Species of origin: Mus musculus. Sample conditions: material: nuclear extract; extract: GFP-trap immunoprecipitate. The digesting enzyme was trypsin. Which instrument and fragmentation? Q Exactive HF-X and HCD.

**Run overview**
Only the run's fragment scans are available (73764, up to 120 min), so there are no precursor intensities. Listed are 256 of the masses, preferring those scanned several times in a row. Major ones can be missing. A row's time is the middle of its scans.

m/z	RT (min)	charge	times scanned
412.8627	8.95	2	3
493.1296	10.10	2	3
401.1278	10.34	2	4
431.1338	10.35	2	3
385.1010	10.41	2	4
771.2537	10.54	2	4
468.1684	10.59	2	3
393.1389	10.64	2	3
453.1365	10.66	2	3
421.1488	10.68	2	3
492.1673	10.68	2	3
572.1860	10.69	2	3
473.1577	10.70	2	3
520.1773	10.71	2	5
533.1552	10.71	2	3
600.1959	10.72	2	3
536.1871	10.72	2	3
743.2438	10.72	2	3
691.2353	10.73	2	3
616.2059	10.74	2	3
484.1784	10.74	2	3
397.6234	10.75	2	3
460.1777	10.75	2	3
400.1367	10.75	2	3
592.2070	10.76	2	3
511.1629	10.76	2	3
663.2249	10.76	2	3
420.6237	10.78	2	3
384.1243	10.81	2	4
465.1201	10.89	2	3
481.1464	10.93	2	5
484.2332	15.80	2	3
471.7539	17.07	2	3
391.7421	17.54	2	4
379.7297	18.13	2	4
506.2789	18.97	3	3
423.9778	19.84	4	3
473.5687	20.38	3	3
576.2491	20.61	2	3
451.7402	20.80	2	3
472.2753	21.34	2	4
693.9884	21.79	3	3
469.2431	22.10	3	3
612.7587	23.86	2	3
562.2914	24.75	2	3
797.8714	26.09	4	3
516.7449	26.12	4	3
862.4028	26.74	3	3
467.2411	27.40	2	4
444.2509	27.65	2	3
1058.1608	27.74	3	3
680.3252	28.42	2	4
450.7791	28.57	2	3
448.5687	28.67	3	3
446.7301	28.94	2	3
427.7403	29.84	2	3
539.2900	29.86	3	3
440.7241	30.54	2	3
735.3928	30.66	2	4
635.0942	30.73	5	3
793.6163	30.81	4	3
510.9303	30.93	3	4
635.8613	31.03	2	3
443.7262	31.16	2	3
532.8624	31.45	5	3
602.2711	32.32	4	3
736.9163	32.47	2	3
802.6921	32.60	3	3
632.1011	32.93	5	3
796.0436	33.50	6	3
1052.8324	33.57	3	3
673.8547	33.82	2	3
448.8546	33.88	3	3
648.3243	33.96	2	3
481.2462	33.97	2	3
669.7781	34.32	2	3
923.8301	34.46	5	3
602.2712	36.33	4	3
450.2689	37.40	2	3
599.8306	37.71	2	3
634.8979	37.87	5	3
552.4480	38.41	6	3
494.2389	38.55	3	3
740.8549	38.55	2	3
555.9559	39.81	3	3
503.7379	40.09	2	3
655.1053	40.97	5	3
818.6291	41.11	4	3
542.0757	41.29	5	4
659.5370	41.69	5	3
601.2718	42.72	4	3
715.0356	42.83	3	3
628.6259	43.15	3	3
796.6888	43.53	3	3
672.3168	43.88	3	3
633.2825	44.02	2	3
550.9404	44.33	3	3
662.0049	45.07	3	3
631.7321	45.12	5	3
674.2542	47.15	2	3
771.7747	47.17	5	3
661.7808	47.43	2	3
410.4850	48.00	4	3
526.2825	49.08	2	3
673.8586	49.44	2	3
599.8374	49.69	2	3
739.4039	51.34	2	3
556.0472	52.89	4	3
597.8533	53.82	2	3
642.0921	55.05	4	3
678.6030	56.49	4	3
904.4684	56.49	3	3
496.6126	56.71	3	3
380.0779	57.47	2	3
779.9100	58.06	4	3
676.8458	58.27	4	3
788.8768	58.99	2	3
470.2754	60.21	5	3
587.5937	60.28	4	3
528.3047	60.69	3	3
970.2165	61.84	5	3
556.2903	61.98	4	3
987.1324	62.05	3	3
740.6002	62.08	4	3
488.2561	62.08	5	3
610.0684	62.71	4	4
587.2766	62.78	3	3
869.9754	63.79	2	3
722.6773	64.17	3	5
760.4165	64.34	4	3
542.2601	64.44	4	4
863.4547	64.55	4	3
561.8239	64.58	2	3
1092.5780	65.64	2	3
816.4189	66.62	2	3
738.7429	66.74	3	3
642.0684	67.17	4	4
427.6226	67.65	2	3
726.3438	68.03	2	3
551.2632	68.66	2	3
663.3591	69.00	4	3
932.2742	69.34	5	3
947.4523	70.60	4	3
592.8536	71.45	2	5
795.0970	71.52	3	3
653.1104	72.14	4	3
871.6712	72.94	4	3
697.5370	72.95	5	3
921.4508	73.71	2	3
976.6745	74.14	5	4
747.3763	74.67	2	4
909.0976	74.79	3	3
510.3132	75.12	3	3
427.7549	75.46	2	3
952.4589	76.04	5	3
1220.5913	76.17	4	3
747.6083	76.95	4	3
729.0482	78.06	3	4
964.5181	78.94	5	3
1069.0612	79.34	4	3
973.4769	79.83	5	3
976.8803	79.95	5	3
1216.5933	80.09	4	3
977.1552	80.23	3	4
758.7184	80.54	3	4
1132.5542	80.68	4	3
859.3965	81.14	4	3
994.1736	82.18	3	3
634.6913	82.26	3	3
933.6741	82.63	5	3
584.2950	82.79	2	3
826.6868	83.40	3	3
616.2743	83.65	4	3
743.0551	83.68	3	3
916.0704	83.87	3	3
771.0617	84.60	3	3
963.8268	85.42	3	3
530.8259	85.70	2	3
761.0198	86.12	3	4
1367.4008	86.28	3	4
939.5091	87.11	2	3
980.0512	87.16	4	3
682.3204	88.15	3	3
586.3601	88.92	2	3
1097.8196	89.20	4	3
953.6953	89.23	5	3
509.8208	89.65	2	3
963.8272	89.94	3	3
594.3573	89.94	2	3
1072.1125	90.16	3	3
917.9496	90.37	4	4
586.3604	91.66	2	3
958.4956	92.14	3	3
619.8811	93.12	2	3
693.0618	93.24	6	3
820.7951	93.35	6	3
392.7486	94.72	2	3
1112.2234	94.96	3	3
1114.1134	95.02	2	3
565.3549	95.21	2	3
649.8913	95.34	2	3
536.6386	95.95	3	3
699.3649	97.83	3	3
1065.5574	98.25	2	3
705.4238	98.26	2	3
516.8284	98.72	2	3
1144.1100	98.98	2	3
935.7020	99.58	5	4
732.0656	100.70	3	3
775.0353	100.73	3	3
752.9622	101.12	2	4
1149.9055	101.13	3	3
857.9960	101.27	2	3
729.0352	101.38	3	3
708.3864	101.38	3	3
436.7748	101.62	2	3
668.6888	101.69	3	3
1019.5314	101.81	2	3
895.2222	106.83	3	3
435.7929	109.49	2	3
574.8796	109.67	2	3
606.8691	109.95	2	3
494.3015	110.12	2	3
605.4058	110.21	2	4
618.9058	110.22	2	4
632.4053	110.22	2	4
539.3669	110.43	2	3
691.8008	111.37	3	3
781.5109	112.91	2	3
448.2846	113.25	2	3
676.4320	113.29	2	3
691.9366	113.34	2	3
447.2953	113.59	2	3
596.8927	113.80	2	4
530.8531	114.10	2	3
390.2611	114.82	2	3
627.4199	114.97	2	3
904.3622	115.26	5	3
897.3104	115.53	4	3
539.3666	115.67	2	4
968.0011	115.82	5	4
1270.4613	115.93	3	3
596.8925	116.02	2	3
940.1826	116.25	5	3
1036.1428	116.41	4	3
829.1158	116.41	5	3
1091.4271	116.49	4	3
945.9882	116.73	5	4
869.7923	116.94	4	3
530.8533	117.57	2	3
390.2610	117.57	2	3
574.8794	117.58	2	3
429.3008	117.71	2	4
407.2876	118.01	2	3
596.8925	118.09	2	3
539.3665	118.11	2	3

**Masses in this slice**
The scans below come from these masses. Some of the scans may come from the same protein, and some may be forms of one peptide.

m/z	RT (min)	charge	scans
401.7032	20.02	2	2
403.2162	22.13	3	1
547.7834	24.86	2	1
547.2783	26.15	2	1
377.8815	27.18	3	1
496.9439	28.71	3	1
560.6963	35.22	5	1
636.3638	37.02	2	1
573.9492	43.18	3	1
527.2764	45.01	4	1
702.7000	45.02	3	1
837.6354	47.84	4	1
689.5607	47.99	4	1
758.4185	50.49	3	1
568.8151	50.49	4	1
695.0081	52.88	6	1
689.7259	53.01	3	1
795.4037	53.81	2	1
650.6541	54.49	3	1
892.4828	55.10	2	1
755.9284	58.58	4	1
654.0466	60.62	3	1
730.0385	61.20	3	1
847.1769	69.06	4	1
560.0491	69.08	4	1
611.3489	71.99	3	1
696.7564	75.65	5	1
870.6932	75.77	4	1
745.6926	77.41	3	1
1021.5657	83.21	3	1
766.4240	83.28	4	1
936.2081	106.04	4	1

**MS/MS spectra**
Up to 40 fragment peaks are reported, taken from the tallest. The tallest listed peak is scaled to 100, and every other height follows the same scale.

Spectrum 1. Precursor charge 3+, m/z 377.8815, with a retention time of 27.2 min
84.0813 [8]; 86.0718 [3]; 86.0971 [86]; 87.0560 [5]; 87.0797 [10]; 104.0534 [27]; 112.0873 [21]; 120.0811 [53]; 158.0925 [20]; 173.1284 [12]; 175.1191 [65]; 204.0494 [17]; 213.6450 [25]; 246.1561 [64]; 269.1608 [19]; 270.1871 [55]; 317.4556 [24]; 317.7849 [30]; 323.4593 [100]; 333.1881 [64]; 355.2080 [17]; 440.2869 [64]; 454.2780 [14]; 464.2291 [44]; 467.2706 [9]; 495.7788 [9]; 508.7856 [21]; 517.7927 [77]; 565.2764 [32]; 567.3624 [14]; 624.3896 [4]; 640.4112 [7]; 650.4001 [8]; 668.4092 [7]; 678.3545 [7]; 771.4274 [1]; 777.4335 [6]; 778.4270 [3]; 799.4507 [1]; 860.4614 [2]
Peptide matches:
#1 PTRVLTMSAR - 0.99
Protein: Krueppel-like factor 5 (Klf5, Q9Z0Z7)
Peak annotations: 175.1191 (y1), 246.1561 (y2), 333.1881 (y3), 464.2291 (y4), 565.2764 (y5), 678.3545 (y6), 777.4335 (y7), 467.2706 (y8^2+), 517.7927 (y9^2+), 355.2080 (b3), 454.2780 (b4), 567.3624 (b5), 668.4092 (b6), 799.4507 (b7), 158.0925 (y1-NH3), 508.7856 (y9-H2O^2+), 650.4001 (b6-H2O), 640.4112 (a6), 86.0971 (imm(L/I)), 104.0534 (imm(M)), 112.0873 (imm(R-NH3))

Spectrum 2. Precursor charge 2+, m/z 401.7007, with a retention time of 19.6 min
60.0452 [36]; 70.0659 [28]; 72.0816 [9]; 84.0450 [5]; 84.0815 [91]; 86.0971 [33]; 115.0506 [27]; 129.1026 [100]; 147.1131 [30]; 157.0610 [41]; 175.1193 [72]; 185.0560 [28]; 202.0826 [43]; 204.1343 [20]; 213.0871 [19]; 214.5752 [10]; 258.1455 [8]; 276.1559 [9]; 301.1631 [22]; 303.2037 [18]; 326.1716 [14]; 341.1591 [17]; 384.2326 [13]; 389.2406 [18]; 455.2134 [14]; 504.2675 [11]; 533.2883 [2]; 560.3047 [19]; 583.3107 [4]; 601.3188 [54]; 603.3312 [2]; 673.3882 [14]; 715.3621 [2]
Peptide matches:
#1 SNPDLEK - 0.99
Protein: Krueppel-like factor 5 (Klf5, Q9Z0Z7)
Peak annotations: 147.1131 (y1), 276.1559 (y2), 389.2406 (y3), 504.2675 (y4), 601.3188 (y5), 301.1631 (y5^2+), 715.3621 (y6), 202.0826 (b2), 129.1026 (y1-H2O), 258.1455 (y2-H2O), 583.3107 (y5-H2O), 185.0560 (b2-NH3), 60.0452 (a1), 326.1716 (PDL internal), 455.2134 (PDLE internal), 70.0659 (imm(P)), 84.0450 (imm(E-H2O)), 84.0815 (imm(K-NH3)), 86.0971 (imm(L/I))

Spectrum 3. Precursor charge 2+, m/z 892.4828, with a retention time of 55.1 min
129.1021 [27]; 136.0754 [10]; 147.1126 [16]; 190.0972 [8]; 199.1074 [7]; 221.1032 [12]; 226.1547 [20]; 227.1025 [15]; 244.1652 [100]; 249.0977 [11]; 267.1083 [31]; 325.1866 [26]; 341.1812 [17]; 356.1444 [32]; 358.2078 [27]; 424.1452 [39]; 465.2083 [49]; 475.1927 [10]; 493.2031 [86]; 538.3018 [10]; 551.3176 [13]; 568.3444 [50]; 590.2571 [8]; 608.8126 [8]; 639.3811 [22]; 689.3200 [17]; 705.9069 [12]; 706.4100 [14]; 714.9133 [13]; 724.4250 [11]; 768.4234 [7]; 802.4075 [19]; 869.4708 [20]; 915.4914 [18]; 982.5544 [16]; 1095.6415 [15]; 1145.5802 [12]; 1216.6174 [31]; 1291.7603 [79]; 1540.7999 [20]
Peptide matches: no confident match

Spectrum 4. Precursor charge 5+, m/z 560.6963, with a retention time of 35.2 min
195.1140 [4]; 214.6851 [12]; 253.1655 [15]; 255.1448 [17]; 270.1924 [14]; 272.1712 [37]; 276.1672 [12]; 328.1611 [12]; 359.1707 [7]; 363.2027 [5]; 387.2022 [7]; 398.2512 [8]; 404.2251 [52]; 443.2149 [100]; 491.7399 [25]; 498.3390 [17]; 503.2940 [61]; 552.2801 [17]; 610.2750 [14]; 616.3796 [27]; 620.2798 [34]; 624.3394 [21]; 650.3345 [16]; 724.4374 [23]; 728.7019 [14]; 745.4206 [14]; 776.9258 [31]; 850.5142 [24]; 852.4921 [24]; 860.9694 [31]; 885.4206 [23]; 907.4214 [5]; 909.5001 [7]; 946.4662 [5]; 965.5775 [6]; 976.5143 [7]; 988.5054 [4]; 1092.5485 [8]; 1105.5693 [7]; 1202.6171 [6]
Peptide matches:
#1 HAHHHPPAPPPAAGPRLPSEELVQTR - 0.90
Protein: Krueppel-like factor 5 (Klf5, Q9Z0Z7)
Peak annotations: 276.1672 (y2), 404.2251 (y3), 503.2940 (y4), 616.3796 (y5), 745.4206 (y6), 776.9258 (y14^2+), 860.9694 (y16^2+), 909.5001 (y17^2+), 620.2798 (b5), 359.1707 (b6^2+), 885.4206 (b8), 443.2149 (b8^2+), 491.7399 (b9^2+), 328.1611 (b9^3+), 1092.5485 (b21^2+), 728.7019 (b21^3+), 387.2022 (y3-NH3), 195.1140 (PP internal), 363.2027 (PPAP internal)
Probably mixed in: IRQPEILPR/2 at m/z 561.34, with 270.1924 (b2), 272.1712 (y2), 398.2512 (b3), 498.3390 (y4), 724.4374 (y6), 850.5142 (b7), 852.4921 (y7)

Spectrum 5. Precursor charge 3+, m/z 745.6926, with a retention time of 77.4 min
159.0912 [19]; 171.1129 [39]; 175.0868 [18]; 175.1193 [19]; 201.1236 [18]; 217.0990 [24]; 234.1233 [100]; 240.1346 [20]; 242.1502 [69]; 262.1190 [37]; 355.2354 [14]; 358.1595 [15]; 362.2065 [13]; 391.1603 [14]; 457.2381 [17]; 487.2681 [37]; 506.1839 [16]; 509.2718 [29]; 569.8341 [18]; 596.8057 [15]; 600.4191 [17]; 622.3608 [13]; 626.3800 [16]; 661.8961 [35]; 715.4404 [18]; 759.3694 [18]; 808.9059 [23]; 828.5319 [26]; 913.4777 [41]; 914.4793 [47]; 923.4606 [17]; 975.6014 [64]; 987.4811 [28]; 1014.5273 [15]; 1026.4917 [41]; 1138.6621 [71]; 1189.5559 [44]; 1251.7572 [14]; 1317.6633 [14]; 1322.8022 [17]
Peptide matches:
#1 NFEDIVAEKYGSMEIFQSK - 0.99
Protein: CWF19-like protein 2 (Cwf19l2, Q8BG79)
Peak annotations: 362.2065 (y3), 509.2718 (y4), 622.3608 (y5), 1026.4917 (y9), 1189.5559 (y10), 1317.6633 (y11), 759.3694 (y13^2+), 808.9059 (y14^2+), 987.4811 (y17^2+), 262.1190 (b2), 391.1603 (b3), 506.1839 (b4), 234.1233 (a2), 358.1595 (EDI internal)

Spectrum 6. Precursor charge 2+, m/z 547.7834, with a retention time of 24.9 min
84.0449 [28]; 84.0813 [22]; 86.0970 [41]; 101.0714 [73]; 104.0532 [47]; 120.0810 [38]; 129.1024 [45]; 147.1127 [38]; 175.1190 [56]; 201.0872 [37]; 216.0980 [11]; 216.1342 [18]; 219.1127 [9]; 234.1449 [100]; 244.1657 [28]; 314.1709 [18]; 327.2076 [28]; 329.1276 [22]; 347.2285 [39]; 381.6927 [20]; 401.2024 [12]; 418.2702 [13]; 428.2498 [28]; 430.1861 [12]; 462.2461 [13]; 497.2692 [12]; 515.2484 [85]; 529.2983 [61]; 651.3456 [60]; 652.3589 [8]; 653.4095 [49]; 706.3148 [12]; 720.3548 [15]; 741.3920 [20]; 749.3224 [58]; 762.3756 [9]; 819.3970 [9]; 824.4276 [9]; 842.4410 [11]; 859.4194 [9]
Peptide matches:
#1 FARSDELTR - 0.99
Protein: Krueppel-like factor 5 (Klf5, Q9Z0Z7) (or a close relative)
Peak annotations: 175.1190 (y1), 720.3548 (y6), 219.1127 (b2), 462.2461 (b4), 706.3148 (b6), 819.3970 (b7), 859.4194 (y7-NH3), 401.2024 (b7-H2O^2+), 84.0449 (imm(E-H2O)), 86.0970 (imm(L/I)), 120.0810 (imm(F))

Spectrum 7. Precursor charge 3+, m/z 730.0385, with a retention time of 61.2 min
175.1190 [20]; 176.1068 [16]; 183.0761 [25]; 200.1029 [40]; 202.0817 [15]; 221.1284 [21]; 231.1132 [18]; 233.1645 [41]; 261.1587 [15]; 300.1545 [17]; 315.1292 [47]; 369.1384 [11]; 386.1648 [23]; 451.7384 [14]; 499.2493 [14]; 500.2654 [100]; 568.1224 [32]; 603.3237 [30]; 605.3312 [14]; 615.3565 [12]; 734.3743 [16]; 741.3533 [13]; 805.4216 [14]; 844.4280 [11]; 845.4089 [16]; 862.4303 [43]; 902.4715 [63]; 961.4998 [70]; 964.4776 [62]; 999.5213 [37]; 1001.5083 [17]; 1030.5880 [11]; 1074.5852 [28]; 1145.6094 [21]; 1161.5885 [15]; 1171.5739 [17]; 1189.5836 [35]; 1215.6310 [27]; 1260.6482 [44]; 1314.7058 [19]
Peptide matches:
#1 IFPDRLSGDTSPPTTPSFPR - 0.90
Protein: Lethal(3)malignant brain tumor-like protein 3 (L3mbtl3, Q8BLB7)
Peak annotations: 175.1190 (y1), 603.3237 (y5), 805.4216 (y7), 902.4715 (y8), 451.7384 (y8^2+), 999.5213 (y9), 500.2654 (y9^2+), 964.4776 (y18^2+), 261.1587 (b2), 1001.5083 (b9), 1189.5836 (b11), 1171.5739 (b11-H2O), 233.1645 (a2), 1161.5885 (a11), 300.1545 (PTT internal)

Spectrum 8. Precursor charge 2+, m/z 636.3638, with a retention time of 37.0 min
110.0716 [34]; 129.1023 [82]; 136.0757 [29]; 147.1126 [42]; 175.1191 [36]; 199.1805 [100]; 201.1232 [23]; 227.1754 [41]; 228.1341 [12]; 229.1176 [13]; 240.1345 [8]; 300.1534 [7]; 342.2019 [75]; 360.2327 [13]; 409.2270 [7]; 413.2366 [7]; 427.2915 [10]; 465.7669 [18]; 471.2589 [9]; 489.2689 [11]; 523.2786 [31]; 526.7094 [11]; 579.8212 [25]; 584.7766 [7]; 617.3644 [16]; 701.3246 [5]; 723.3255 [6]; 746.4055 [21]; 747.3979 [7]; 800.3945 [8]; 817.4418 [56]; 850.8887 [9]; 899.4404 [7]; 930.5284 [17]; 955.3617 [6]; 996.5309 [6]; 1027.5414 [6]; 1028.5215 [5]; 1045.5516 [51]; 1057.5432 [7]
Peptide matches:
#1 LLDIAEKENVK - 0.99
Protein: Replication factor C subunit 4 (Rfc4, Q99J62)
Peak annotations: 147.1126 (y1), 489.2689 (y4), 617.3644 (y5), 746.4055 (y6), 817.4418 (y7), 409.2270 (y7^2+), 930.5284 (y8), 465.7669 (y8^2+), 1045.5516 (y9), 523.2786 (y9^2+), 579.8212 (y10^2+), 227.1754 (b2), 342.2019 (b3), 129.1023 (y1-H2O), 471.2589 (y4-H2O), 1027.5414 (y9-H2O), 1028.5215 (y9-NH3), 199.1805 (a2), 201.1232 (LD-CO internal), 229.1176 (LD internal), 300.1534 (DIA internal), 413.2366 (LDIA internal)

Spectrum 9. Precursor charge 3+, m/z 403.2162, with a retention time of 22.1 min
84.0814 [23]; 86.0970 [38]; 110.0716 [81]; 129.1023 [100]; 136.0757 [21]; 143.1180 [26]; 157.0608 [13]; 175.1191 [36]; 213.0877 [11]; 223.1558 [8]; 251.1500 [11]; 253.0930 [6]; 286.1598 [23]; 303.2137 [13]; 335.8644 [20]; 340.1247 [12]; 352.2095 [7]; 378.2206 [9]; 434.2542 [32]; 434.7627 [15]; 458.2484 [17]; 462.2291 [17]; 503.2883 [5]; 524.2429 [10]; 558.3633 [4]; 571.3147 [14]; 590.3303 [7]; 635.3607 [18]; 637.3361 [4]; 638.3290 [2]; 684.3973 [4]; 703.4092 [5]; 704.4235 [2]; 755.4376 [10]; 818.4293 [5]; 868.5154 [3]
Peptide matches:
#1 SDHLALHMKR - 0.99
Protein: Krueppel-like factor 5 (Klf5, Q9Z0Z7) (or a close relative)
Peak annotations: 175.1191 (y1), 303.2137 (y2), 434.2542 (y3), 571.3147 (y4), 286.1598 (y4^2+), 684.3973 (y5), 755.4376 (y6), 378.2206 (y6^2+), 868.5154 (y7), 434.7627 (y7^2+), 503.2883 (y8^2+), 335.8644 (y8^3+), 340.1247 (b3), 524.2429 (b5), 637.3361 (b6), 223.1558 (HL-CO internal), 251.1500 (HL internal), 253.0930 (DH internal), 84.0814 (imm(K-NH3)), 86.0970 (imm(L/I)), 110.0716 (imm(H))

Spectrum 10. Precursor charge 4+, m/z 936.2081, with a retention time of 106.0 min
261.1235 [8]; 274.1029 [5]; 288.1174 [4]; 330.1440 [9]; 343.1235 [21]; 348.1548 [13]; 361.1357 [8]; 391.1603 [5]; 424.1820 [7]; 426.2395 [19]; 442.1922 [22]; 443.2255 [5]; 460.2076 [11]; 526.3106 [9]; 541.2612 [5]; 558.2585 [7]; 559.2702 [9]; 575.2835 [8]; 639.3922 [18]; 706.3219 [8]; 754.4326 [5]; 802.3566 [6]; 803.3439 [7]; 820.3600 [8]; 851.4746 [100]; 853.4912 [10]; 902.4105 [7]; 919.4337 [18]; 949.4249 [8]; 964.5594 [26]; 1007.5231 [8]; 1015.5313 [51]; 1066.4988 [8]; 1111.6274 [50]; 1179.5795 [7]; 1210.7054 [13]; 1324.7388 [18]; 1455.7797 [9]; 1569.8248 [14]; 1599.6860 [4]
Peptide matches:
#1 DSASVVDQFFTDTEGIPYSINMNVFLPDITHLR - 0.99
Protein: Krueppel-like factor 5 (Klf5, Q9Z0Z7)
Peak annotations: 526.3106 (y4), 639.3922 (y5), 851.4746 (y7), 426.2395 (y7^2+), 964.5594 (y8), 1111.6274 (y9), 1210.7054 (y10), 1324.7388 (y11), 1455.7797 (y12), 1569.8248 (y13), 1015.5313 (y17^2+), 274.1029 (b3), 361.1357 (b4), 460.2076 (b5), 559.2702 (b6), 802.3566 (b8), 949.4249 (b9), 1599.6860 (b15), 343.1235 (b4-H2O), 442.1922 (b5-H2O), 541.2612 (b6-H2O), 261.1235 (PY internal), 288.1174 (TEG internal), 330.1440 (PYS-H2O internal), 348.1548 (PYS internal), 391.1603 (DQF internal), 575.2835 (PYSIN internal), 706.3219 (PYSINM internal)

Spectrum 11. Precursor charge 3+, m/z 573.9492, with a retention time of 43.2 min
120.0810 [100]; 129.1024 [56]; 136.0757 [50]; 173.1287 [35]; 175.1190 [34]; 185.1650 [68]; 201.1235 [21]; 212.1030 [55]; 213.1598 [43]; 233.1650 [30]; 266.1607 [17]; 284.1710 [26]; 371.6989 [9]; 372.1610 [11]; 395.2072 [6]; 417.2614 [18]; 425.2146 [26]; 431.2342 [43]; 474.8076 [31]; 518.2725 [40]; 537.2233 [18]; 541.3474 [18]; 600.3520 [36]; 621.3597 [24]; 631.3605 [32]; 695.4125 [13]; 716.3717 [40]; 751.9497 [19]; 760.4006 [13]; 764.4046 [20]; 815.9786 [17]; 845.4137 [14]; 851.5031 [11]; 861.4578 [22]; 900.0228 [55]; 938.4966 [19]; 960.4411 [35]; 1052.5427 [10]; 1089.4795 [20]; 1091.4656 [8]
Peptide matches:
#1 FLRPSDEDELSFHK - 0.99
Protein: CWF19-like protein 2 (Cwf19l2, Q8BG79)
Peak annotations: 284.1710 (y2), 431.2342 (y3), 518.2725 (y4), 631.3605 (y5), 760.4006 (y6), 417.2614 (b3), 716.3717 (b6), 845.4137 (b7), 960.4411 (b8), 1089.4795 (b9), 129.1024 (y1-H2O), 266.1607 (y2-H2O), 371.6989 (y6-H2O^2+), 233.1650 (a2), 120.0810 (imm(F))

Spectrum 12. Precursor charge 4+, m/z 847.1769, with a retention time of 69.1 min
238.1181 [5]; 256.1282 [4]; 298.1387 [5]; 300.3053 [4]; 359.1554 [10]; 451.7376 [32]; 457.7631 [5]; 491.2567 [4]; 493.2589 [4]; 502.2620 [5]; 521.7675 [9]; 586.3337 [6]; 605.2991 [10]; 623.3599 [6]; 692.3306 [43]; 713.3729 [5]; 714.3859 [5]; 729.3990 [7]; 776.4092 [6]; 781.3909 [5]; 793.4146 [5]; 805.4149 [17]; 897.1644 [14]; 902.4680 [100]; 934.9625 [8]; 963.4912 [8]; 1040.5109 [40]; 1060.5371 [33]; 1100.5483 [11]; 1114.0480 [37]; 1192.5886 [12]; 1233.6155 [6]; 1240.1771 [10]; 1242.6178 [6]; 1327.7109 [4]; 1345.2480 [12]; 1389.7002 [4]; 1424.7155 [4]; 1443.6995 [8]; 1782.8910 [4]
Peptide matches:
#1 TEQPSPVVHSFPHPELPEAFVGTPISNTSQR - 0.90
Protein: Protein ELYS (Ahctf1, Q8CJF7)
Peak annotations: 491.2567 (y4), 605.2991 (y5), 692.3306 (y6), 805.4149 (y7), 902.4680 (y8), 451.7376 (y8^2+), 502.2620 (y9^2+), 1060.5371 (y10), 359.1554 (b3), 1443.6995 (b13), 1782.8910 (b16), 1040.5109 (b19^2+), 1114.0480 (b20^2+), 1242.6178 (b23^2+), 493.2589 (y9-H2O^2+), 521.7675 (y10-H2O^2+), 963.4912 (y18-NH3^2+), 1233.6155 (b23-H2O^2+), 238.1181 (GTP-H2O internal), 256.1282 (GTP internal), 298.1387 (PEA internal)

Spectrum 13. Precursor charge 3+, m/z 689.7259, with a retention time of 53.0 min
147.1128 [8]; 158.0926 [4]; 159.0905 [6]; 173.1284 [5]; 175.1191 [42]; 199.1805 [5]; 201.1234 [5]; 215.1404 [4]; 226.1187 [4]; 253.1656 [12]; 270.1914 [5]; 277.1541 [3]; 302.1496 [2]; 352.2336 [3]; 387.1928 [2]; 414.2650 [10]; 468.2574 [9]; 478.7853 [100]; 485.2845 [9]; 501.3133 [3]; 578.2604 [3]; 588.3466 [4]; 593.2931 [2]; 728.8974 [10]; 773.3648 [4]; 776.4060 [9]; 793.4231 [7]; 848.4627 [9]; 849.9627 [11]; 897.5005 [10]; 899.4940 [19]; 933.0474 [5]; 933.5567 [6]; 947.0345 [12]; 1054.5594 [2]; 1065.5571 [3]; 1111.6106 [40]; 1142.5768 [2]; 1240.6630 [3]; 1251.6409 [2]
Peptide matches:
#1 LRVLELNASDERGIQVVR - 0.99
Protein: Replication factor C subunit 4 (Rfc4, Q99J62)
Peak annotations: 175.1191 (y1), 501.3133 (y4), 414.2650 (y7^2+), 478.7853 (y8^2+), 728.8974 (y13^2+), 793.4231 (y14^2+), 849.9627 (y15^2+), 899.4940 (y16^2+), 270.1914 (b2), 1111.6106 (b10), 1240.6630 (b11), 897.5005 (b16^2+), 947.0345 (b17^2+), 158.0926 (y1-NH3), 1054.5594 (y9-NH3), 253.1656 (b2-NH3), 352.2336 (b3-NH3)

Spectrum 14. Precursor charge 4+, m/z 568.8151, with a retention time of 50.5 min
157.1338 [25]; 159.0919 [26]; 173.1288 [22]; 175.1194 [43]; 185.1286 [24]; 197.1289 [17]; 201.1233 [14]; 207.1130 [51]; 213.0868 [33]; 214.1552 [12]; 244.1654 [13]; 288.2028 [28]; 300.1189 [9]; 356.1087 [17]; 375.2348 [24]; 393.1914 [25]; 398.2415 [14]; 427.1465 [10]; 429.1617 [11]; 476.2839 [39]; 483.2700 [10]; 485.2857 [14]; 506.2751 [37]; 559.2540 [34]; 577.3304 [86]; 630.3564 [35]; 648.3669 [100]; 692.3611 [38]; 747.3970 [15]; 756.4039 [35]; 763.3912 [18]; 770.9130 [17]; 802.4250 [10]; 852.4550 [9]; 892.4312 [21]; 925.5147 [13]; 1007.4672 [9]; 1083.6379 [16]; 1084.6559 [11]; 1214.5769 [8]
Peptide matches:
#1 ALIKEKLTADPDSEIATTSLR - 0.90
Protein: E3 SUMO-protein ligase PIAS2 (Pias2, Q8C5D8) (or a close relative)
Peak annotations: 175.1194 (y1), 288.2028 (y2), 375.2348 (y3), 476.2839 (y4), 577.3304 (y5), 648.3669 (y6), 185.1286 (b2), 1083.6379 (b10), 756.4039 (b14^2+), 630.3564 (y6-H2O), 747.3970 (b14-H2O^2+), 157.1338 (a2), 173.1288 (SL-CO internal), 201.1233 (SL internal), 213.0868 (DP internal), 300.1189 (PDS internal), 429.1617 (PDSE internal)
Probably mixed in: QDEAWIMSR/2 at m/z 568.26, with 393.1914 (y3), 506.2751 (y4), 763.3912 (y6), 892.4312 (y7), 1007.4672 (y8)

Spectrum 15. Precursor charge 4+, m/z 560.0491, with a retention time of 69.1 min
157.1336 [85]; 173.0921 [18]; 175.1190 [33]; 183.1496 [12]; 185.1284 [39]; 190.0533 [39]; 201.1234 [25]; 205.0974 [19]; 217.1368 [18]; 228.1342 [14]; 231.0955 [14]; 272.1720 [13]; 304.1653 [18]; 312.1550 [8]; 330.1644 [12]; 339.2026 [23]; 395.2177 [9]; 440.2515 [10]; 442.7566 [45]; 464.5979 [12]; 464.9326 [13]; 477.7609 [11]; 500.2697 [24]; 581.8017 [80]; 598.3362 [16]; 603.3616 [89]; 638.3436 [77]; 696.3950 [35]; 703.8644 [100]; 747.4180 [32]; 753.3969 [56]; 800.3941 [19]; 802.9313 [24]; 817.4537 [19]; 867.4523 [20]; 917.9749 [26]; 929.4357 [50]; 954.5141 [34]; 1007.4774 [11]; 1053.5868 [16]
Peptide matches:
#1 FGVVTEVVMIYDAEKQRPR - 0.99
Protein: DAZ-associated protein 1 (Dazap1, Q9JII5)
Peak annotations: 175.1190 (y1), 272.1720 (y2), 442.7566 (y7^2+), 500.2697 (y8^2+), 581.8017 (y9^2+), 638.3436 (y10^2+), 703.8644 (y11^2+), 753.3969 (y12^2+), 802.9313 (y13^2+), 867.4523 (y14^2+), 917.9749 (y15^2+), 205.0974 (b2), 304.1653 (b3), 201.1234 (VT internal), 231.0955 (TE internal), 312.1550 (VTE-H2O internal), 330.1644 (VTE internal)

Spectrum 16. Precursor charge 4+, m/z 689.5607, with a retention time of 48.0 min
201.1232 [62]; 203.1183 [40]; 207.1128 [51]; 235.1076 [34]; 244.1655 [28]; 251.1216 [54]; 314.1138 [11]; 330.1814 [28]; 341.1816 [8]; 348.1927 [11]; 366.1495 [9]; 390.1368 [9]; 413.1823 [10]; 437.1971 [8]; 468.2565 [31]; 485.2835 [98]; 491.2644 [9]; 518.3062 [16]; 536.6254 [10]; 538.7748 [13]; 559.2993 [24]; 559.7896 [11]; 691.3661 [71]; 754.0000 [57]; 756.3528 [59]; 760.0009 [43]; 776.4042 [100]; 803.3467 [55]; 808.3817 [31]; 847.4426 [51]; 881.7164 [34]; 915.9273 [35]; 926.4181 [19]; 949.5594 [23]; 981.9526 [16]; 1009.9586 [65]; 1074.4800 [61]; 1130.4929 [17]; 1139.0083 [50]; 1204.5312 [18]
Peptide matches:
#1 ISFMEEGMNTHWTDRATDDRNTK - 0.90
Protein: Protein ELYS (Ahctf1, Q8CJF7)
Peak annotations: 518.3062 (y4), 538.7748 (y9^2+), 808.3817 (y13^2+), 915.9273 (y15^2+), 1009.9586 (y17^2+), 1074.4800 (y18^2+), 1139.0083 (y19^2+), 1204.5312 (y20^2+), 803.3467 (y20^3+), 201.1232 (b2), 348.1927 (b3), 1130.4929 (y19-NH3^2+), 330.1814 (b3-H2O), 366.1495 (SFM internal)

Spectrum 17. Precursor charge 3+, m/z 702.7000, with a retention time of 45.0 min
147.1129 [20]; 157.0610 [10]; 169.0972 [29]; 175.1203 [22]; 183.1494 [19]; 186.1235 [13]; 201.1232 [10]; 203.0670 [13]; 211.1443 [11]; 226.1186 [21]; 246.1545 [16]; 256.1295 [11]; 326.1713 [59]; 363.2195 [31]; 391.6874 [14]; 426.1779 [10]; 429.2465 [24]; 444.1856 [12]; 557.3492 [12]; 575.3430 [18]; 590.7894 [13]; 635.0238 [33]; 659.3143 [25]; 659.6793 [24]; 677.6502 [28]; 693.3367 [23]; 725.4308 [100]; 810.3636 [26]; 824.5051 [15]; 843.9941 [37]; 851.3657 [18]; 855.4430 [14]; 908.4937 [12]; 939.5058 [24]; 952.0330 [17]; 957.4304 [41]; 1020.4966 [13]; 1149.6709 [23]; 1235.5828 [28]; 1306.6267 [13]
Peptide matches:
#1 TSDKNTYFPLDVPAKGPQK - 0.90
Protein: Protein ELYS (Ahctf1, Q8CJF7)
Peak annotations: 147.1129 (y1), 429.2465 (y4), 557.3492 (y5), 725.4308 (y7), 363.2195 (y7^2+), 824.5051 (y8), 1149.6709 (y11), 575.3430 (y11^2+), 810.3636 (b7), 957.4304 (b8), 326.1713 (PLD internal)

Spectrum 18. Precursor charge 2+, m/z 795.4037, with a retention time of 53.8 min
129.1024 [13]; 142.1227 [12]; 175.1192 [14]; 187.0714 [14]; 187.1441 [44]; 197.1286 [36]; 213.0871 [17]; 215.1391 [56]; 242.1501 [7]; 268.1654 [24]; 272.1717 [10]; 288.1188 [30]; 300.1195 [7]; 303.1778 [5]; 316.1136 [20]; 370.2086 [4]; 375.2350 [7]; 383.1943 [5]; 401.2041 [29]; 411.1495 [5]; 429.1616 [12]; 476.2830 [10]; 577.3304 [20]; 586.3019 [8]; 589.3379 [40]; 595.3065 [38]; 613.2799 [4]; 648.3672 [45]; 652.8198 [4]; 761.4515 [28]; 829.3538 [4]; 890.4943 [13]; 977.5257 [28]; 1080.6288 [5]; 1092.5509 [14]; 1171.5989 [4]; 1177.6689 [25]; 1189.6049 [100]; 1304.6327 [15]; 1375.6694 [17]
Relative to scan 14, this peptide measures about 682.44 Da lighter. Shared peaks include that scan's y1, y3, y4, y5 and y6. Moved by the same mass: that scan's b10 to 401.2041 (b4 here).
Peptide matches:
#1 LTADPDSEIATTSLR - 0.99
Protein: E3 SUMO-protein ligase PIAS2 (Pias2, Q8C5D8) (or a close relative)
Peak annotations: 175.1192 (y1), 375.2350 (y3), 476.2830 (y4), 577.3304 (y5), 648.3672 (y6), 761.4515 (y7), 890.4943 (y8), 977.5257 (y9), 1092.5509 (y10), 1189.6049 (y11), 595.3065 (y11^2+), 1304.6327 (y12), 652.8198 (y12^2+), 1375.6694 (y13), 215.1391 (b2), 401.2041 (b4), 613.2799 (b6), 829.3538 (b8), 1171.5989 (y11-H2O), 586.3019 (y11-H2O^2+), 197.1286 (b2-H2O), 268.1654 (b3-H2O), 383.1943 (b4-H2O), 187.1441 (a2), 187.0714 (AD internal), 213.0871 (DP internal), 288.1188 (TAD internal), 300.1195 (PDS internal), 429.1616 (PDSE internal)

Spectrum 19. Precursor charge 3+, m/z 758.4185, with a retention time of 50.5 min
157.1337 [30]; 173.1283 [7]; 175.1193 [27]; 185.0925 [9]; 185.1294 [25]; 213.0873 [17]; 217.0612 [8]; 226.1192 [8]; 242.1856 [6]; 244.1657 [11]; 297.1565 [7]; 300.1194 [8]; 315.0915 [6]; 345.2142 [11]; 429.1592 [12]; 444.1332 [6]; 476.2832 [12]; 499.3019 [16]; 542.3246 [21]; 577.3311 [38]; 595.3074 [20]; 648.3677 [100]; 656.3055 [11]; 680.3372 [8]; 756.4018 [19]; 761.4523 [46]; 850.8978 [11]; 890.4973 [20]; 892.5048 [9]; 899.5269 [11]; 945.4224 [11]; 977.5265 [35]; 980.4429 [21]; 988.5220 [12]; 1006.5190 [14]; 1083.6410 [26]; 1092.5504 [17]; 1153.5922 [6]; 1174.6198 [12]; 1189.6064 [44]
Peptide matches:
#1 ALIKEKLTADPDSEIATTSLR selected as M+1 - 0.99
Protein: E3 SUMO-protein ligase PIAS2 (Pias2, Q8C5D8) (or a close relative)
Peak annotations: 175.1193 (y1), 476.2832 (y4), 577.3311 (y5), 648.3677 (y6), 761.4523 (y7), 890.4973 (y8), 977.5265 (y9), 1092.5504 (y10), 1189.6064 (y11), 595.3074 (y11^2+), 185.1294 (b2), 1083.6410 (b10), 542.3246 (b10^2+), 756.4018 (b14^2+), 157.1337 (a2), 185.0925 (DP-CO internal), 213.0873 (DP internal), 242.1856 (IK internal), 300.1194 (PDS internal), 429.1592 (PDSE internal)

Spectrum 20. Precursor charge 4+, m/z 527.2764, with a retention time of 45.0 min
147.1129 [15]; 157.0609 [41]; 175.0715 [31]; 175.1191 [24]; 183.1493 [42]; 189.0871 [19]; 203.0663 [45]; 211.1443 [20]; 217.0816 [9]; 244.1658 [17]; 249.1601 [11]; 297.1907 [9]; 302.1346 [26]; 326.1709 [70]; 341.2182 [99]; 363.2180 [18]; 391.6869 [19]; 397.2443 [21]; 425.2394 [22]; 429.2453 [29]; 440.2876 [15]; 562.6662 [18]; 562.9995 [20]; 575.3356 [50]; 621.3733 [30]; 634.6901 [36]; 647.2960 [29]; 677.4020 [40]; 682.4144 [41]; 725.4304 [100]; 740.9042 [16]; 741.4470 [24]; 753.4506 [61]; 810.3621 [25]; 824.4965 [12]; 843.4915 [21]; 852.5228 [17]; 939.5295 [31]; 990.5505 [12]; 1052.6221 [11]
Same neutral mass as scan 17, at another charge and at about the same time. Recurring here: that scan's b7, y1, y4, y7, y7^2+, y8 and y11^2+.
Peptide matches:
#1 TSDKNTYFPLDVPAKGPQK - 0.99
Protein: Protein ELYS (Ahctf1, Q8CJF7)
Peak annotations: 147.1129 (y1), 429.2453 (y4), 725.4304 (y7), 363.2180 (y7^2+), 824.4965 (y8), 939.5295 (y9), 575.3356 (y11^2+), 189.0871 (b2), 647.2960 (b6), 810.3621 (b7), 297.1907 (PAK internal), 326.1709 (PLD internal), 425.2394 (PLDV internal)

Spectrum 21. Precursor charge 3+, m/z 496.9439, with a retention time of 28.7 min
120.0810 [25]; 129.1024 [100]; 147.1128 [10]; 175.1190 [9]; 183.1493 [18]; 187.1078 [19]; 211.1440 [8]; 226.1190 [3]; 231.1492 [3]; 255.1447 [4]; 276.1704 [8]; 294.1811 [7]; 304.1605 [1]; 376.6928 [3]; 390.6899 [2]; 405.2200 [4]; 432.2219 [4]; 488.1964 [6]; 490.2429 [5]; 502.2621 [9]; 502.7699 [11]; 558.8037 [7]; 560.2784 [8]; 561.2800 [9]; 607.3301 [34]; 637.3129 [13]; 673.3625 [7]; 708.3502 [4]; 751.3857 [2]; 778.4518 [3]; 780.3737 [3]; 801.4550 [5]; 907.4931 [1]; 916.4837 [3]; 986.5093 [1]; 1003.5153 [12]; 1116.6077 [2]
Peptide matches:
#1 FKPLSDKIQQER - 0.99
Protein: Replication factor C subunit 4 (Rfc4, Q99J62)
Peak annotations: 175.1190 (y1), 304.1605 (y2), 432.2219 (y3), 560.2784 (y4), 673.3625 (y5), 801.4550 (y6), 916.4837 (y7), 1003.5153 (y8), 502.2621 (y8^2+), 1116.6077 (y9), 558.8037 (y9^2+), 607.3301 (y10^2+), 405.2200 (y10^3+), 276.1704 (b2), 120.0810 (imm(F))

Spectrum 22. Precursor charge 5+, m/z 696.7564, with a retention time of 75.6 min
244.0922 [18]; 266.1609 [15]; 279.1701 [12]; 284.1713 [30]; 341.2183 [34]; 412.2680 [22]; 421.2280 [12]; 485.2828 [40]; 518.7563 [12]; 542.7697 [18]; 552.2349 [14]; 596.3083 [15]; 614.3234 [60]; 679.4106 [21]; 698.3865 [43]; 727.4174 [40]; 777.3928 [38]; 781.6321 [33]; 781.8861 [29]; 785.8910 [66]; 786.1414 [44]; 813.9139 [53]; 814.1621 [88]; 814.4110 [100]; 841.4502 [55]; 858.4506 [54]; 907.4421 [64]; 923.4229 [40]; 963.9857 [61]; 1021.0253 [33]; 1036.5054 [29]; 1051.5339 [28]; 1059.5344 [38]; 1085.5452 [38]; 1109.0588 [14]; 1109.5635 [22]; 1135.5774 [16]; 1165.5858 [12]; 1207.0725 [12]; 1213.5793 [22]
Peptide matches:
#1 NLIDEGHAATQLVNQLHDAIIENENLSDKHK - 0.90
Protein: Replication factor C subunit 4 (Rfc4, Q99J62)
Peak annotations: 284.1713 (y2), 412.2680 (y3), 614.3234 (y5), 727.4174 (y6), 841.4502 (y7), 421.2280 (y7^2+), 542.7697 (y9^2+), 1213.5793 (y10), 1059.5344 (y18^2+), 1109.0588 (y19^2+), 1165.5858 (y20^2+), 777.3928 (y20^3+), 341.2183 (b3), 1021.0253 (b19^2+), 266.1609 (y2-H2O), 596.3083 (y5-H2O), 1109.5635 (y19^2+ iso1)

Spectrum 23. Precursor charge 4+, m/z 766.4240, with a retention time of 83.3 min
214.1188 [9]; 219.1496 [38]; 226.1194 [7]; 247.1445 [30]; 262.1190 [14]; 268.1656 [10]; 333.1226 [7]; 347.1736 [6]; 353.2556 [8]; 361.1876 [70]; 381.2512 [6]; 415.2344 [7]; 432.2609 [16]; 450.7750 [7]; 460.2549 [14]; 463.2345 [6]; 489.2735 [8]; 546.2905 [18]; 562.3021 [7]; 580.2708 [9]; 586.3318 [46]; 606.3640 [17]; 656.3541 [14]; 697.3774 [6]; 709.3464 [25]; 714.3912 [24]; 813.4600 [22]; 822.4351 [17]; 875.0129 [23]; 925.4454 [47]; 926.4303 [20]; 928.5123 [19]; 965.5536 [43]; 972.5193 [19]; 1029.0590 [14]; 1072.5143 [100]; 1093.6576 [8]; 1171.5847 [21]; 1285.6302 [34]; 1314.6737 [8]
Peptide matches:
#1 LGPLPQPPAAQDEPVFAQLKPVLGAANPAR - 0.60
#2 anything else - 0.40
Protein: Krueppel-like factor 5 (Klf5, Q9Z0Z7), if the peptide is right
Peak annotations: 656.3541 (y7), 965.5536 (y10), 1093.6576 (y11), 875.0129 (y17^2+), 268.1656 (b3), 381.2512 (b4), 606.3640 (b6), 1314.6737 (b13), 353.2556 (a4)
Probably mixed in: VFNVFCLYGNVEK/2 at m/z 766.38, with 247.1445 (b2), 361.1876 (b3), 460.2549 (b4), 546.2905 (y5), 822.4351 (y7), 925.4454 (y8), 1072.5143 (y9), 1171.5847 (y10), 1285.6302 (y11)

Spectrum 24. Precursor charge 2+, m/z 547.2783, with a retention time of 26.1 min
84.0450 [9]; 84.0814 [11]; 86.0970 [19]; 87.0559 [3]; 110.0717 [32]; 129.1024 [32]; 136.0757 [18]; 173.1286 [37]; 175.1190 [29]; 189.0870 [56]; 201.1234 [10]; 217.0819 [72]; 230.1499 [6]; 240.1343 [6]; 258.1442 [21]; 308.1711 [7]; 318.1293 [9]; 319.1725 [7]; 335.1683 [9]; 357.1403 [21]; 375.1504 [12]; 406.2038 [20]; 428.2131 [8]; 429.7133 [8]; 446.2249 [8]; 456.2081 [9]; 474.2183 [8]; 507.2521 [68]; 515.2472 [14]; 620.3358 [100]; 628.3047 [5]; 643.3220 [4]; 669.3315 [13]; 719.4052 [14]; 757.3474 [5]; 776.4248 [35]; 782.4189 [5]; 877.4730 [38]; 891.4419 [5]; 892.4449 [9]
Peptide matches:
#1 SETGVITSSGR - 0.99
Protein: E3 SUMO-protein ligase PIAS2 (Pias2, Q8C5D8)
Peak annotations: 175.1190 (y1), 319.1725 (y3), 406.2038 (y4), 507.2521 (y5), 620.3358 (y6), 719.4052 (y7), 776.4248 (y8), 877.4730 (y9), 217.0819 (b2), 318.1293 (b3), 375.1504 (b4), 474.2183 (b5), 357.1403 (b4-H2O), 456.2081 (b5-H2O), 189.0870 (a2), 446.2249 (a5), 240.1343 (TGV-H2O internal), 258.1442 (TGV internal), 84.0450 (imm(E-H2O)), 86.0970 (imm(L/I))

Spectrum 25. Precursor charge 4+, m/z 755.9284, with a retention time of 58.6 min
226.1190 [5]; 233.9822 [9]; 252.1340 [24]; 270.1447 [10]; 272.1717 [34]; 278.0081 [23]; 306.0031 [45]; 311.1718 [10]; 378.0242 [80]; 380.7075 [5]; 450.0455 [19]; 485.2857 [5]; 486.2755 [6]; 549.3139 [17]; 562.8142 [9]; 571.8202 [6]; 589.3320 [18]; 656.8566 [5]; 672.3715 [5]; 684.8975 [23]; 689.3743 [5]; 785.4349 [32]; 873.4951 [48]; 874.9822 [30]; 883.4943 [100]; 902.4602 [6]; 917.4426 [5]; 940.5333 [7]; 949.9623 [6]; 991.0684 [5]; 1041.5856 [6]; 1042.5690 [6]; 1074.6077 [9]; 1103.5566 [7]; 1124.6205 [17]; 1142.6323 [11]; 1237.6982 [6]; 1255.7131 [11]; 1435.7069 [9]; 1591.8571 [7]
Peptide matches:
#1 LAIHNPNLPATLPVNSPTLPPVRYNRR - 0.90
Protein: Krueppel-like factor 5 (Klf5, Q9Z0Z7)
Peak annotations: 684.8975 (y11^2+), 785.4349 (y13^2+), 883.4943 (y15^2+), 589.3320 (y15^3+), 1074.6077 (y19^2+), 549.3139 (b5), 380.7075 (b7^2+), 873.4951 (b8), 1041.5856 (b10), 1142.6323 (b11), 571.8202 (b11^2+), 1255.7131 (b12), 874.9822 (y15-NH3^2+), 1124.6205 (b11-H2O), 562.8142 (b11-H2O^2+), 1237.6982 (b12-H2O), 252.1340 (PAT-H2O internal), 270.1447 (PAT internal), 311.1718 (PVN internal)

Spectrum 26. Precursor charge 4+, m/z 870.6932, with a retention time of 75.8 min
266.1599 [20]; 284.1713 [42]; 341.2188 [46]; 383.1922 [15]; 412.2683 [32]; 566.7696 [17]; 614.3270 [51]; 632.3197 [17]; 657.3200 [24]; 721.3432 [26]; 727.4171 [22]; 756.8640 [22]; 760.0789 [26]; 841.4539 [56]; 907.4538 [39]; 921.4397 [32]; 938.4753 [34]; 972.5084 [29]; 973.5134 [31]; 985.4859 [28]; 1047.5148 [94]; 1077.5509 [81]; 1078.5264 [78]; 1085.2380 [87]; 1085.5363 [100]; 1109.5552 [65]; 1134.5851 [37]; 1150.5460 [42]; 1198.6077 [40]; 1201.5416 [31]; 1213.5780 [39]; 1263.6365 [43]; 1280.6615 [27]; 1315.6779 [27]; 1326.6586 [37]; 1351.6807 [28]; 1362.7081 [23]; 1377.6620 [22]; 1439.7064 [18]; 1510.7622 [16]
The same neutral mass as scan 22, at another charge and at about the same time. The peaks in common include scan 22's b3, y2, y3, y5, y6, y7 and y10.
Peptide matches:
#1 NLIDEGHAATQLVNQLHDAIIENENLSDKHK - 0.99
Protein: Replication factor C subunit 4 (Rfc4, Q99J62)
Peak annotations: 284.1713 (y2), 412.2683 (y3), 614.3270 (y5), 727.4171 (y6), 841.4539 (y7), 1213.5780 (y10), 1326.6586 (y11), 1510.7622 (y13), 938.4753 (y16^2+), 1315.6779 (y23^2+), 341.2188 (b3), 921.4397 (b9), 1150.5460 (b11), 1263.6365 (b12), 632.3197 (b12^2+), 1362.7081 (b13), 985.4859 (b18^2+), 657.3200 (b18^3+), 1077.5509 (b20^2+), 1198.6077 (b22^2+), 266.1599 (y2-H2O), 1439.7064 (y26-NH3^2+), 566.7696 (b11-H2O^2+)

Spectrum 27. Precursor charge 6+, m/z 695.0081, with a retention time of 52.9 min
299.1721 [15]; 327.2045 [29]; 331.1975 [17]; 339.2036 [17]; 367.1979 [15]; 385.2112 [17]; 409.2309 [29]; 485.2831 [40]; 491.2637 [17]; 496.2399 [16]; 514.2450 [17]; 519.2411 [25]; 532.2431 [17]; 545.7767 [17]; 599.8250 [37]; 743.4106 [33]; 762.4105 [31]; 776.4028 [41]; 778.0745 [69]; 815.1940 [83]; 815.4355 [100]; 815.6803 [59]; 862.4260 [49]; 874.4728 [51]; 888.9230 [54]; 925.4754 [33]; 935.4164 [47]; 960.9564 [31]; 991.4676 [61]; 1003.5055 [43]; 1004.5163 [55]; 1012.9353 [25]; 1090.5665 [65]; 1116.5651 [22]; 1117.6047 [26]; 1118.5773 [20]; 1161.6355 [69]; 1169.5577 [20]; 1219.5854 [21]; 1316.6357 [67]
Peptide matches:
#1 NLVGETNEETSMRNPDRPTHLSLVSAPEVEDDSLERK - 0.60
#2 anything else - 0.40
Protein: ATP-dependent RNA helicase DHX8 (Dhx8, A2A4P0), if the peptide is right
Peak annotations: 862.4260 (y7), 991.4676 (y8), 496.2399 (y8^2+), 545.7767 (y9^2+), 1219.5854 (y10), 1316.6357 (y11), 327.2045 (b3), 1003.5055 (y18-H2O^2+), 367.1979 (b4-NH3)

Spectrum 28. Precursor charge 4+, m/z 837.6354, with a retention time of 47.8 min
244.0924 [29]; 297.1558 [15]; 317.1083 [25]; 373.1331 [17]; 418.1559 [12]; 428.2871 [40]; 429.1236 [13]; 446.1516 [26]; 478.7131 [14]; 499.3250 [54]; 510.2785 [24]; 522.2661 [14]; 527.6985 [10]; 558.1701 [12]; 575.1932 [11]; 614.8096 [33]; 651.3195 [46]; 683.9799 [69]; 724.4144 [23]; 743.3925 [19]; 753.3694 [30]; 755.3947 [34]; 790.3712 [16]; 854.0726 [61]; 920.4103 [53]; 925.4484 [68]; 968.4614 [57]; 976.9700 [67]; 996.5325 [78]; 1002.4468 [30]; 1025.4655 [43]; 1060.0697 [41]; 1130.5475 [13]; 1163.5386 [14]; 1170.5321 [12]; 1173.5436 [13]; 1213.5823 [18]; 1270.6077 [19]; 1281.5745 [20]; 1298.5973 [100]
Peptide matches: not identified

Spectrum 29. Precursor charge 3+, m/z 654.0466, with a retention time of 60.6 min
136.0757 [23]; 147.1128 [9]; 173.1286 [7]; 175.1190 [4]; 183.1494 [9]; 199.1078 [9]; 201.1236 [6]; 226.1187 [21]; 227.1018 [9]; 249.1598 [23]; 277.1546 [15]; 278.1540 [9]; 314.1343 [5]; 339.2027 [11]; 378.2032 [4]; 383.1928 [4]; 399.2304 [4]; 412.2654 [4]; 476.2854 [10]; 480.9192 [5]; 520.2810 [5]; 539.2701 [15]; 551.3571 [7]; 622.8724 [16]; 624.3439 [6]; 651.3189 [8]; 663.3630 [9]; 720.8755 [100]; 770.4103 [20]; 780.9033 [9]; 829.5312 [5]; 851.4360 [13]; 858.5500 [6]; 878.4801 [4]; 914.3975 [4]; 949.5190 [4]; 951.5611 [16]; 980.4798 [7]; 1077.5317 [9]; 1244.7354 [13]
Peptide matches:
#1 YLTPQLPPVPIISEHKK - 0.90
Protein: Krueppel-like factor 5 (Klf5, Q9Z0Z7)
Peak annotations: 147.1128 (y1), 412.2654 (y3), 951.5611 (y8), 476.2854 (y8^2+), 1244.7354 (y11), 622.8724 (y11^2+), 277.1546 (b2), 378.2032 (b3), 249.1598 (a2), 339.2027 (PQL internal), 136.0757 (imm(Y))

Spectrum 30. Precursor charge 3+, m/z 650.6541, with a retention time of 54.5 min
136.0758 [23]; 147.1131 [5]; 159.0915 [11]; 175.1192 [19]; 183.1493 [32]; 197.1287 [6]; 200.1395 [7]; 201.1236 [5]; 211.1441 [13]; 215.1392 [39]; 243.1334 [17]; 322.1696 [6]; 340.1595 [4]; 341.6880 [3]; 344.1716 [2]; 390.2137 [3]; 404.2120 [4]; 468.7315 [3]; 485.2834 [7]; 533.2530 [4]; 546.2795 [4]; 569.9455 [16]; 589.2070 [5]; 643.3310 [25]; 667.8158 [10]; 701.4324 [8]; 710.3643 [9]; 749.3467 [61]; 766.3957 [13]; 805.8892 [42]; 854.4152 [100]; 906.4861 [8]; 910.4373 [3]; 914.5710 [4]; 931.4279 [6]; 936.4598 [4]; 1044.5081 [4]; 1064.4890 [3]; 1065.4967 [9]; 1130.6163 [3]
Peptide matches:
#1 LEPLYNRYEEPNAWR - 0.99
Protein: ATP-dependent RNA helicase DHX8 (Dhx8, A2A4P0)
Peak annotations: 175.1192 (y1), 546.2795 (y4), 643.3310 (y5), 322.1696 (y5^2+), 1064.4890 (y8), 667.8158 (y10^2+), 749.3467 (y11^2+), 805.8892 (y12^2+), 854.4152 (y13^2+), 569.9455 (y13^3+), 243.1334 (b2), 344.1716 (y2-NH3), 215.1392 (a2), 183.1493 (PL-CO internal), 211.1441 (PL internal), 136.0758 (imm(Y)), 159.0915 (imm(W))

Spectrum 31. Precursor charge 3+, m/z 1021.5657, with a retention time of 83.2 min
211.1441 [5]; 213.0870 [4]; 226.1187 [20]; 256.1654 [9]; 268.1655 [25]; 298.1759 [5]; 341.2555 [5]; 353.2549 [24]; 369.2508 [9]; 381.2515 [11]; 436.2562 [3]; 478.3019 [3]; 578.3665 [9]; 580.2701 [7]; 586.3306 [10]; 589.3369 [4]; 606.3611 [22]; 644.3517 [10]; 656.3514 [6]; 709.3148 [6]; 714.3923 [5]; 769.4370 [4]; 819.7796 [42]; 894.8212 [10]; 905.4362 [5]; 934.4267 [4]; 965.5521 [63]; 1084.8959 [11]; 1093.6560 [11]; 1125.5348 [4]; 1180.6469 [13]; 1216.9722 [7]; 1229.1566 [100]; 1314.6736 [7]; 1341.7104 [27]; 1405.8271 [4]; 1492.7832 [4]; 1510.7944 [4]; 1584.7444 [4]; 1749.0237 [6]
Peptide matches:
#1 LGPLPQPPAAQDEPVFAQLKPVLGAANPAR - 0.90
Protein: Krueppel-like factor 5 (Klf5, Q9Z0Z7)
Peak annotations: 656.3514 (y7), 769.4370 (y8), 965.5521 (y10), 1093.6560 (y11), 1405.8271 (y14), 1749.0237 (y17), 1180.6469 (y23^2+), 1229.1566 (y24^2+), 1341.7104 (y26^2+), 268.1655 (b3), 381.2515 (b4), 478.3019 (b5), 606.3611 (b6), 1314.6736 (b13), 1510.7944 (b15), 589.3369 (b6-NH3), 1492.7832 (b15-H2O), 353.2549 (a4), 578.3665 (a6), 211.1441 (PL internal), 226.1187 (PQ internal), 436.2562 (PLPQ internal), 580.2701 (PPAAQD internal)

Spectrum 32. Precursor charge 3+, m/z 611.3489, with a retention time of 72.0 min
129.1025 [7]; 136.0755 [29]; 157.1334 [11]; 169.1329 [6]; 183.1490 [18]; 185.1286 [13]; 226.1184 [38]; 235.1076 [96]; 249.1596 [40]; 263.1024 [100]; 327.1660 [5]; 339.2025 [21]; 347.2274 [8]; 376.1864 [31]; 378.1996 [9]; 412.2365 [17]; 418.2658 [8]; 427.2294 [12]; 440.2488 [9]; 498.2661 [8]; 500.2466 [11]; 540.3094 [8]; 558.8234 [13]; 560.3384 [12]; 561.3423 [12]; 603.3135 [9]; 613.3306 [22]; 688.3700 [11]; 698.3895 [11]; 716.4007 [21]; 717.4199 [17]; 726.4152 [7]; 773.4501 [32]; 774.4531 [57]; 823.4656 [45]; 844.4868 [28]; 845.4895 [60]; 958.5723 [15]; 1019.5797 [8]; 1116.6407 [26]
Against scan 29, this peptide measures about 128.09 Da lighter. The peaks in common include that scan's b3. Moved by the same mass, divided by the ion's charge: that scan's y8 to 823.4656 (y7 here), y8^2+ to 412.2365 (y7^2+ here), y11 to 1116.6407 (y10 here), y11^2+ to 558.8234 (y10^2+ here).
Peptide matches:
#1 YLTPQLPPVPIISEHK - 0.99
Protein: Krueppel-like factor 5 (Klf5, Q9Z0Z7)
Peak annotations: 500.2466 (y4), 613.3306 (y5), 726.4152 (y6), 823.4656 (y7), 412.2365 (y7^2+), 1019.5797 (y9), 1116.6407 (y10), 558.8234 (y10^2+), 378.1996 (b3), 603.3135 (b5), 716.4007 (b6), 129.1025 (y1-H2O), 698.3895 (b6-H2O), 249.1596 (a2), 327.1660 (TPQ internal), 339.2025 (PQL internal), 440.2488 (LTPQ internal), 136.0755 (imm(Y))
Probably mixed in: DFLAGGVAAAISK/2 at m/z 610.34, with 263.1024 (b2), 347.2274 (y3), 376.1864 (b3), 418.2658 (y4), 560.3384 (y6), 773.4501 (y9), 844.4868 (y10)

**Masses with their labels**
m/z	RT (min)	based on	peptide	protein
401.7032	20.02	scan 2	SNPDLEK	Klf5
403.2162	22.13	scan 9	SDHLALHMKR	Klf5 (or a close relative)
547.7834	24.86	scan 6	FARSDELTR	Klf5 (or a close relative)
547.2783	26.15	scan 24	SETGVITSSGR	Pias2
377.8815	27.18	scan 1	PTRVLTMSAR	Klf5
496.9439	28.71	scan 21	FKPLSDKIQQER	Rfc4
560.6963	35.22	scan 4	HAHHHPPAPPPAAGPRLPSEELVQTR	Klf5
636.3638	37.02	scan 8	LLDIAEKENVK	Rfc4
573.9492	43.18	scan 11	FLRPSDEDELSFHK	Cwf19l2
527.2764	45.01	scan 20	TSDKNTYFPLDVPAKGPQK	Ahctf1
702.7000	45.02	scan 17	TSDKNTYFPLDVPAKGPQK	Ahctf1
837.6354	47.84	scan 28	no label	-
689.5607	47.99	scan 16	ISFMEEGMNTHWTDRATDDRNTK	Ahctf1
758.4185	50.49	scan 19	ALIKEKLTADPDSEIATTSLR selected as M+1	Pias2 (or a close relative)
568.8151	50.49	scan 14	ALIKEKLTADPDSEIATTSLR	Pias2 (or a close relative)
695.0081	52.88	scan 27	NLVGETNEETSMRNPDRPTHLSLVSAPEVEDDSLERK (uncertain)	Dhx8, if the peptide is right
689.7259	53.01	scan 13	LRVLELNASDERGIQVVR	Rfc4
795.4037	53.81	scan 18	LTADPDSEIATTSLR	Pias2 (or a close relative)
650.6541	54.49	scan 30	LEPLYNRYEEPNAWR	Dhx8
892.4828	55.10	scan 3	no label	-
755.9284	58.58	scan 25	LAIHNPNLPATLPVNSPTLPPVRYNRR	Klf5
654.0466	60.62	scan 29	YLTPQLPPVPIISEHKK	Klf5
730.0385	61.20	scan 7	IFPDRLSGDTSPPTTPSFPR	L3mbtl3
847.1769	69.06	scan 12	TEQPSPVVHSFPHPELPEAFVGTPISNTSQR	Ahctf1
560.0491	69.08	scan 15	FGVVTEVVMIYDAEKQRPR	Dazap1
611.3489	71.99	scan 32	YLTPQLPPVPIISEHK	Klf5
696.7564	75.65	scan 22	NLIDEGHAATQLVNQLHDAIIENENLSDKHK	Rfc4
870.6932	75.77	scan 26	NLIDEGHAATQLVNQLHDAIIENENLSDKHK	Rfc4
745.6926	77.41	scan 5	NFEDIVAEKYGSMEIFQSK	Cwf19l2
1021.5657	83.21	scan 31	LGPLPQPPAAQDEPVFAQLKPVLGAANPAR	Klf5
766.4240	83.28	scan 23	LGPLPQPPAAQDEPVFAQLKPVLGAANPAR (uncertain)	Klf5, if the peptide is right
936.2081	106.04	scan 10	DSASVVDQFFTDTEGIPYSINMNVFLPDITHLR	Klf5

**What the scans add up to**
- Scans 1, 2, 4, 6, 9, 10, 25, 29, 31 and 32: 10 peptides of Krueppel-like factor 5 (Klf5, Q9Z0Z7). These scans cover residues 2-41, 53-78, 84-100, 104-136, 325-358, 403-411 and 434-443 of its 446 residues. 2 of the peptides could also come from a close relative. Scan 23 may belong here too.
- Scans 5 and 11: 2 peptides of CWF19-like protein 2 (Cwf19l2, Q8BG79). These scans cover residues 246-264 and 362-375 of its 887 residues.
- Scans 8, 13, 21, 22 and 26: 4 peptides of Replication factor C subunit 4 (Rfc4, Q99J62). These scans cover residues 103-120, 199-221 and 295-325 of its 364 residues.
- Scans 12, 16, 17 and 20: 3 peptides of Protein ELYS (Ahctf1, Q8CJF7). These scans cover residues 1083-1113, 1234-1256 and 1277-1295 of its 2243 residues.
- Scans 14, 18, 19 and 24: 3 peptides of E3 SUMO-protein ligase PIAS2 (Pias2, Q8C5D8). These scans cover residues 321-341 and 602-612 of its 621 residues. 2 of the peptides could also come from a close relative.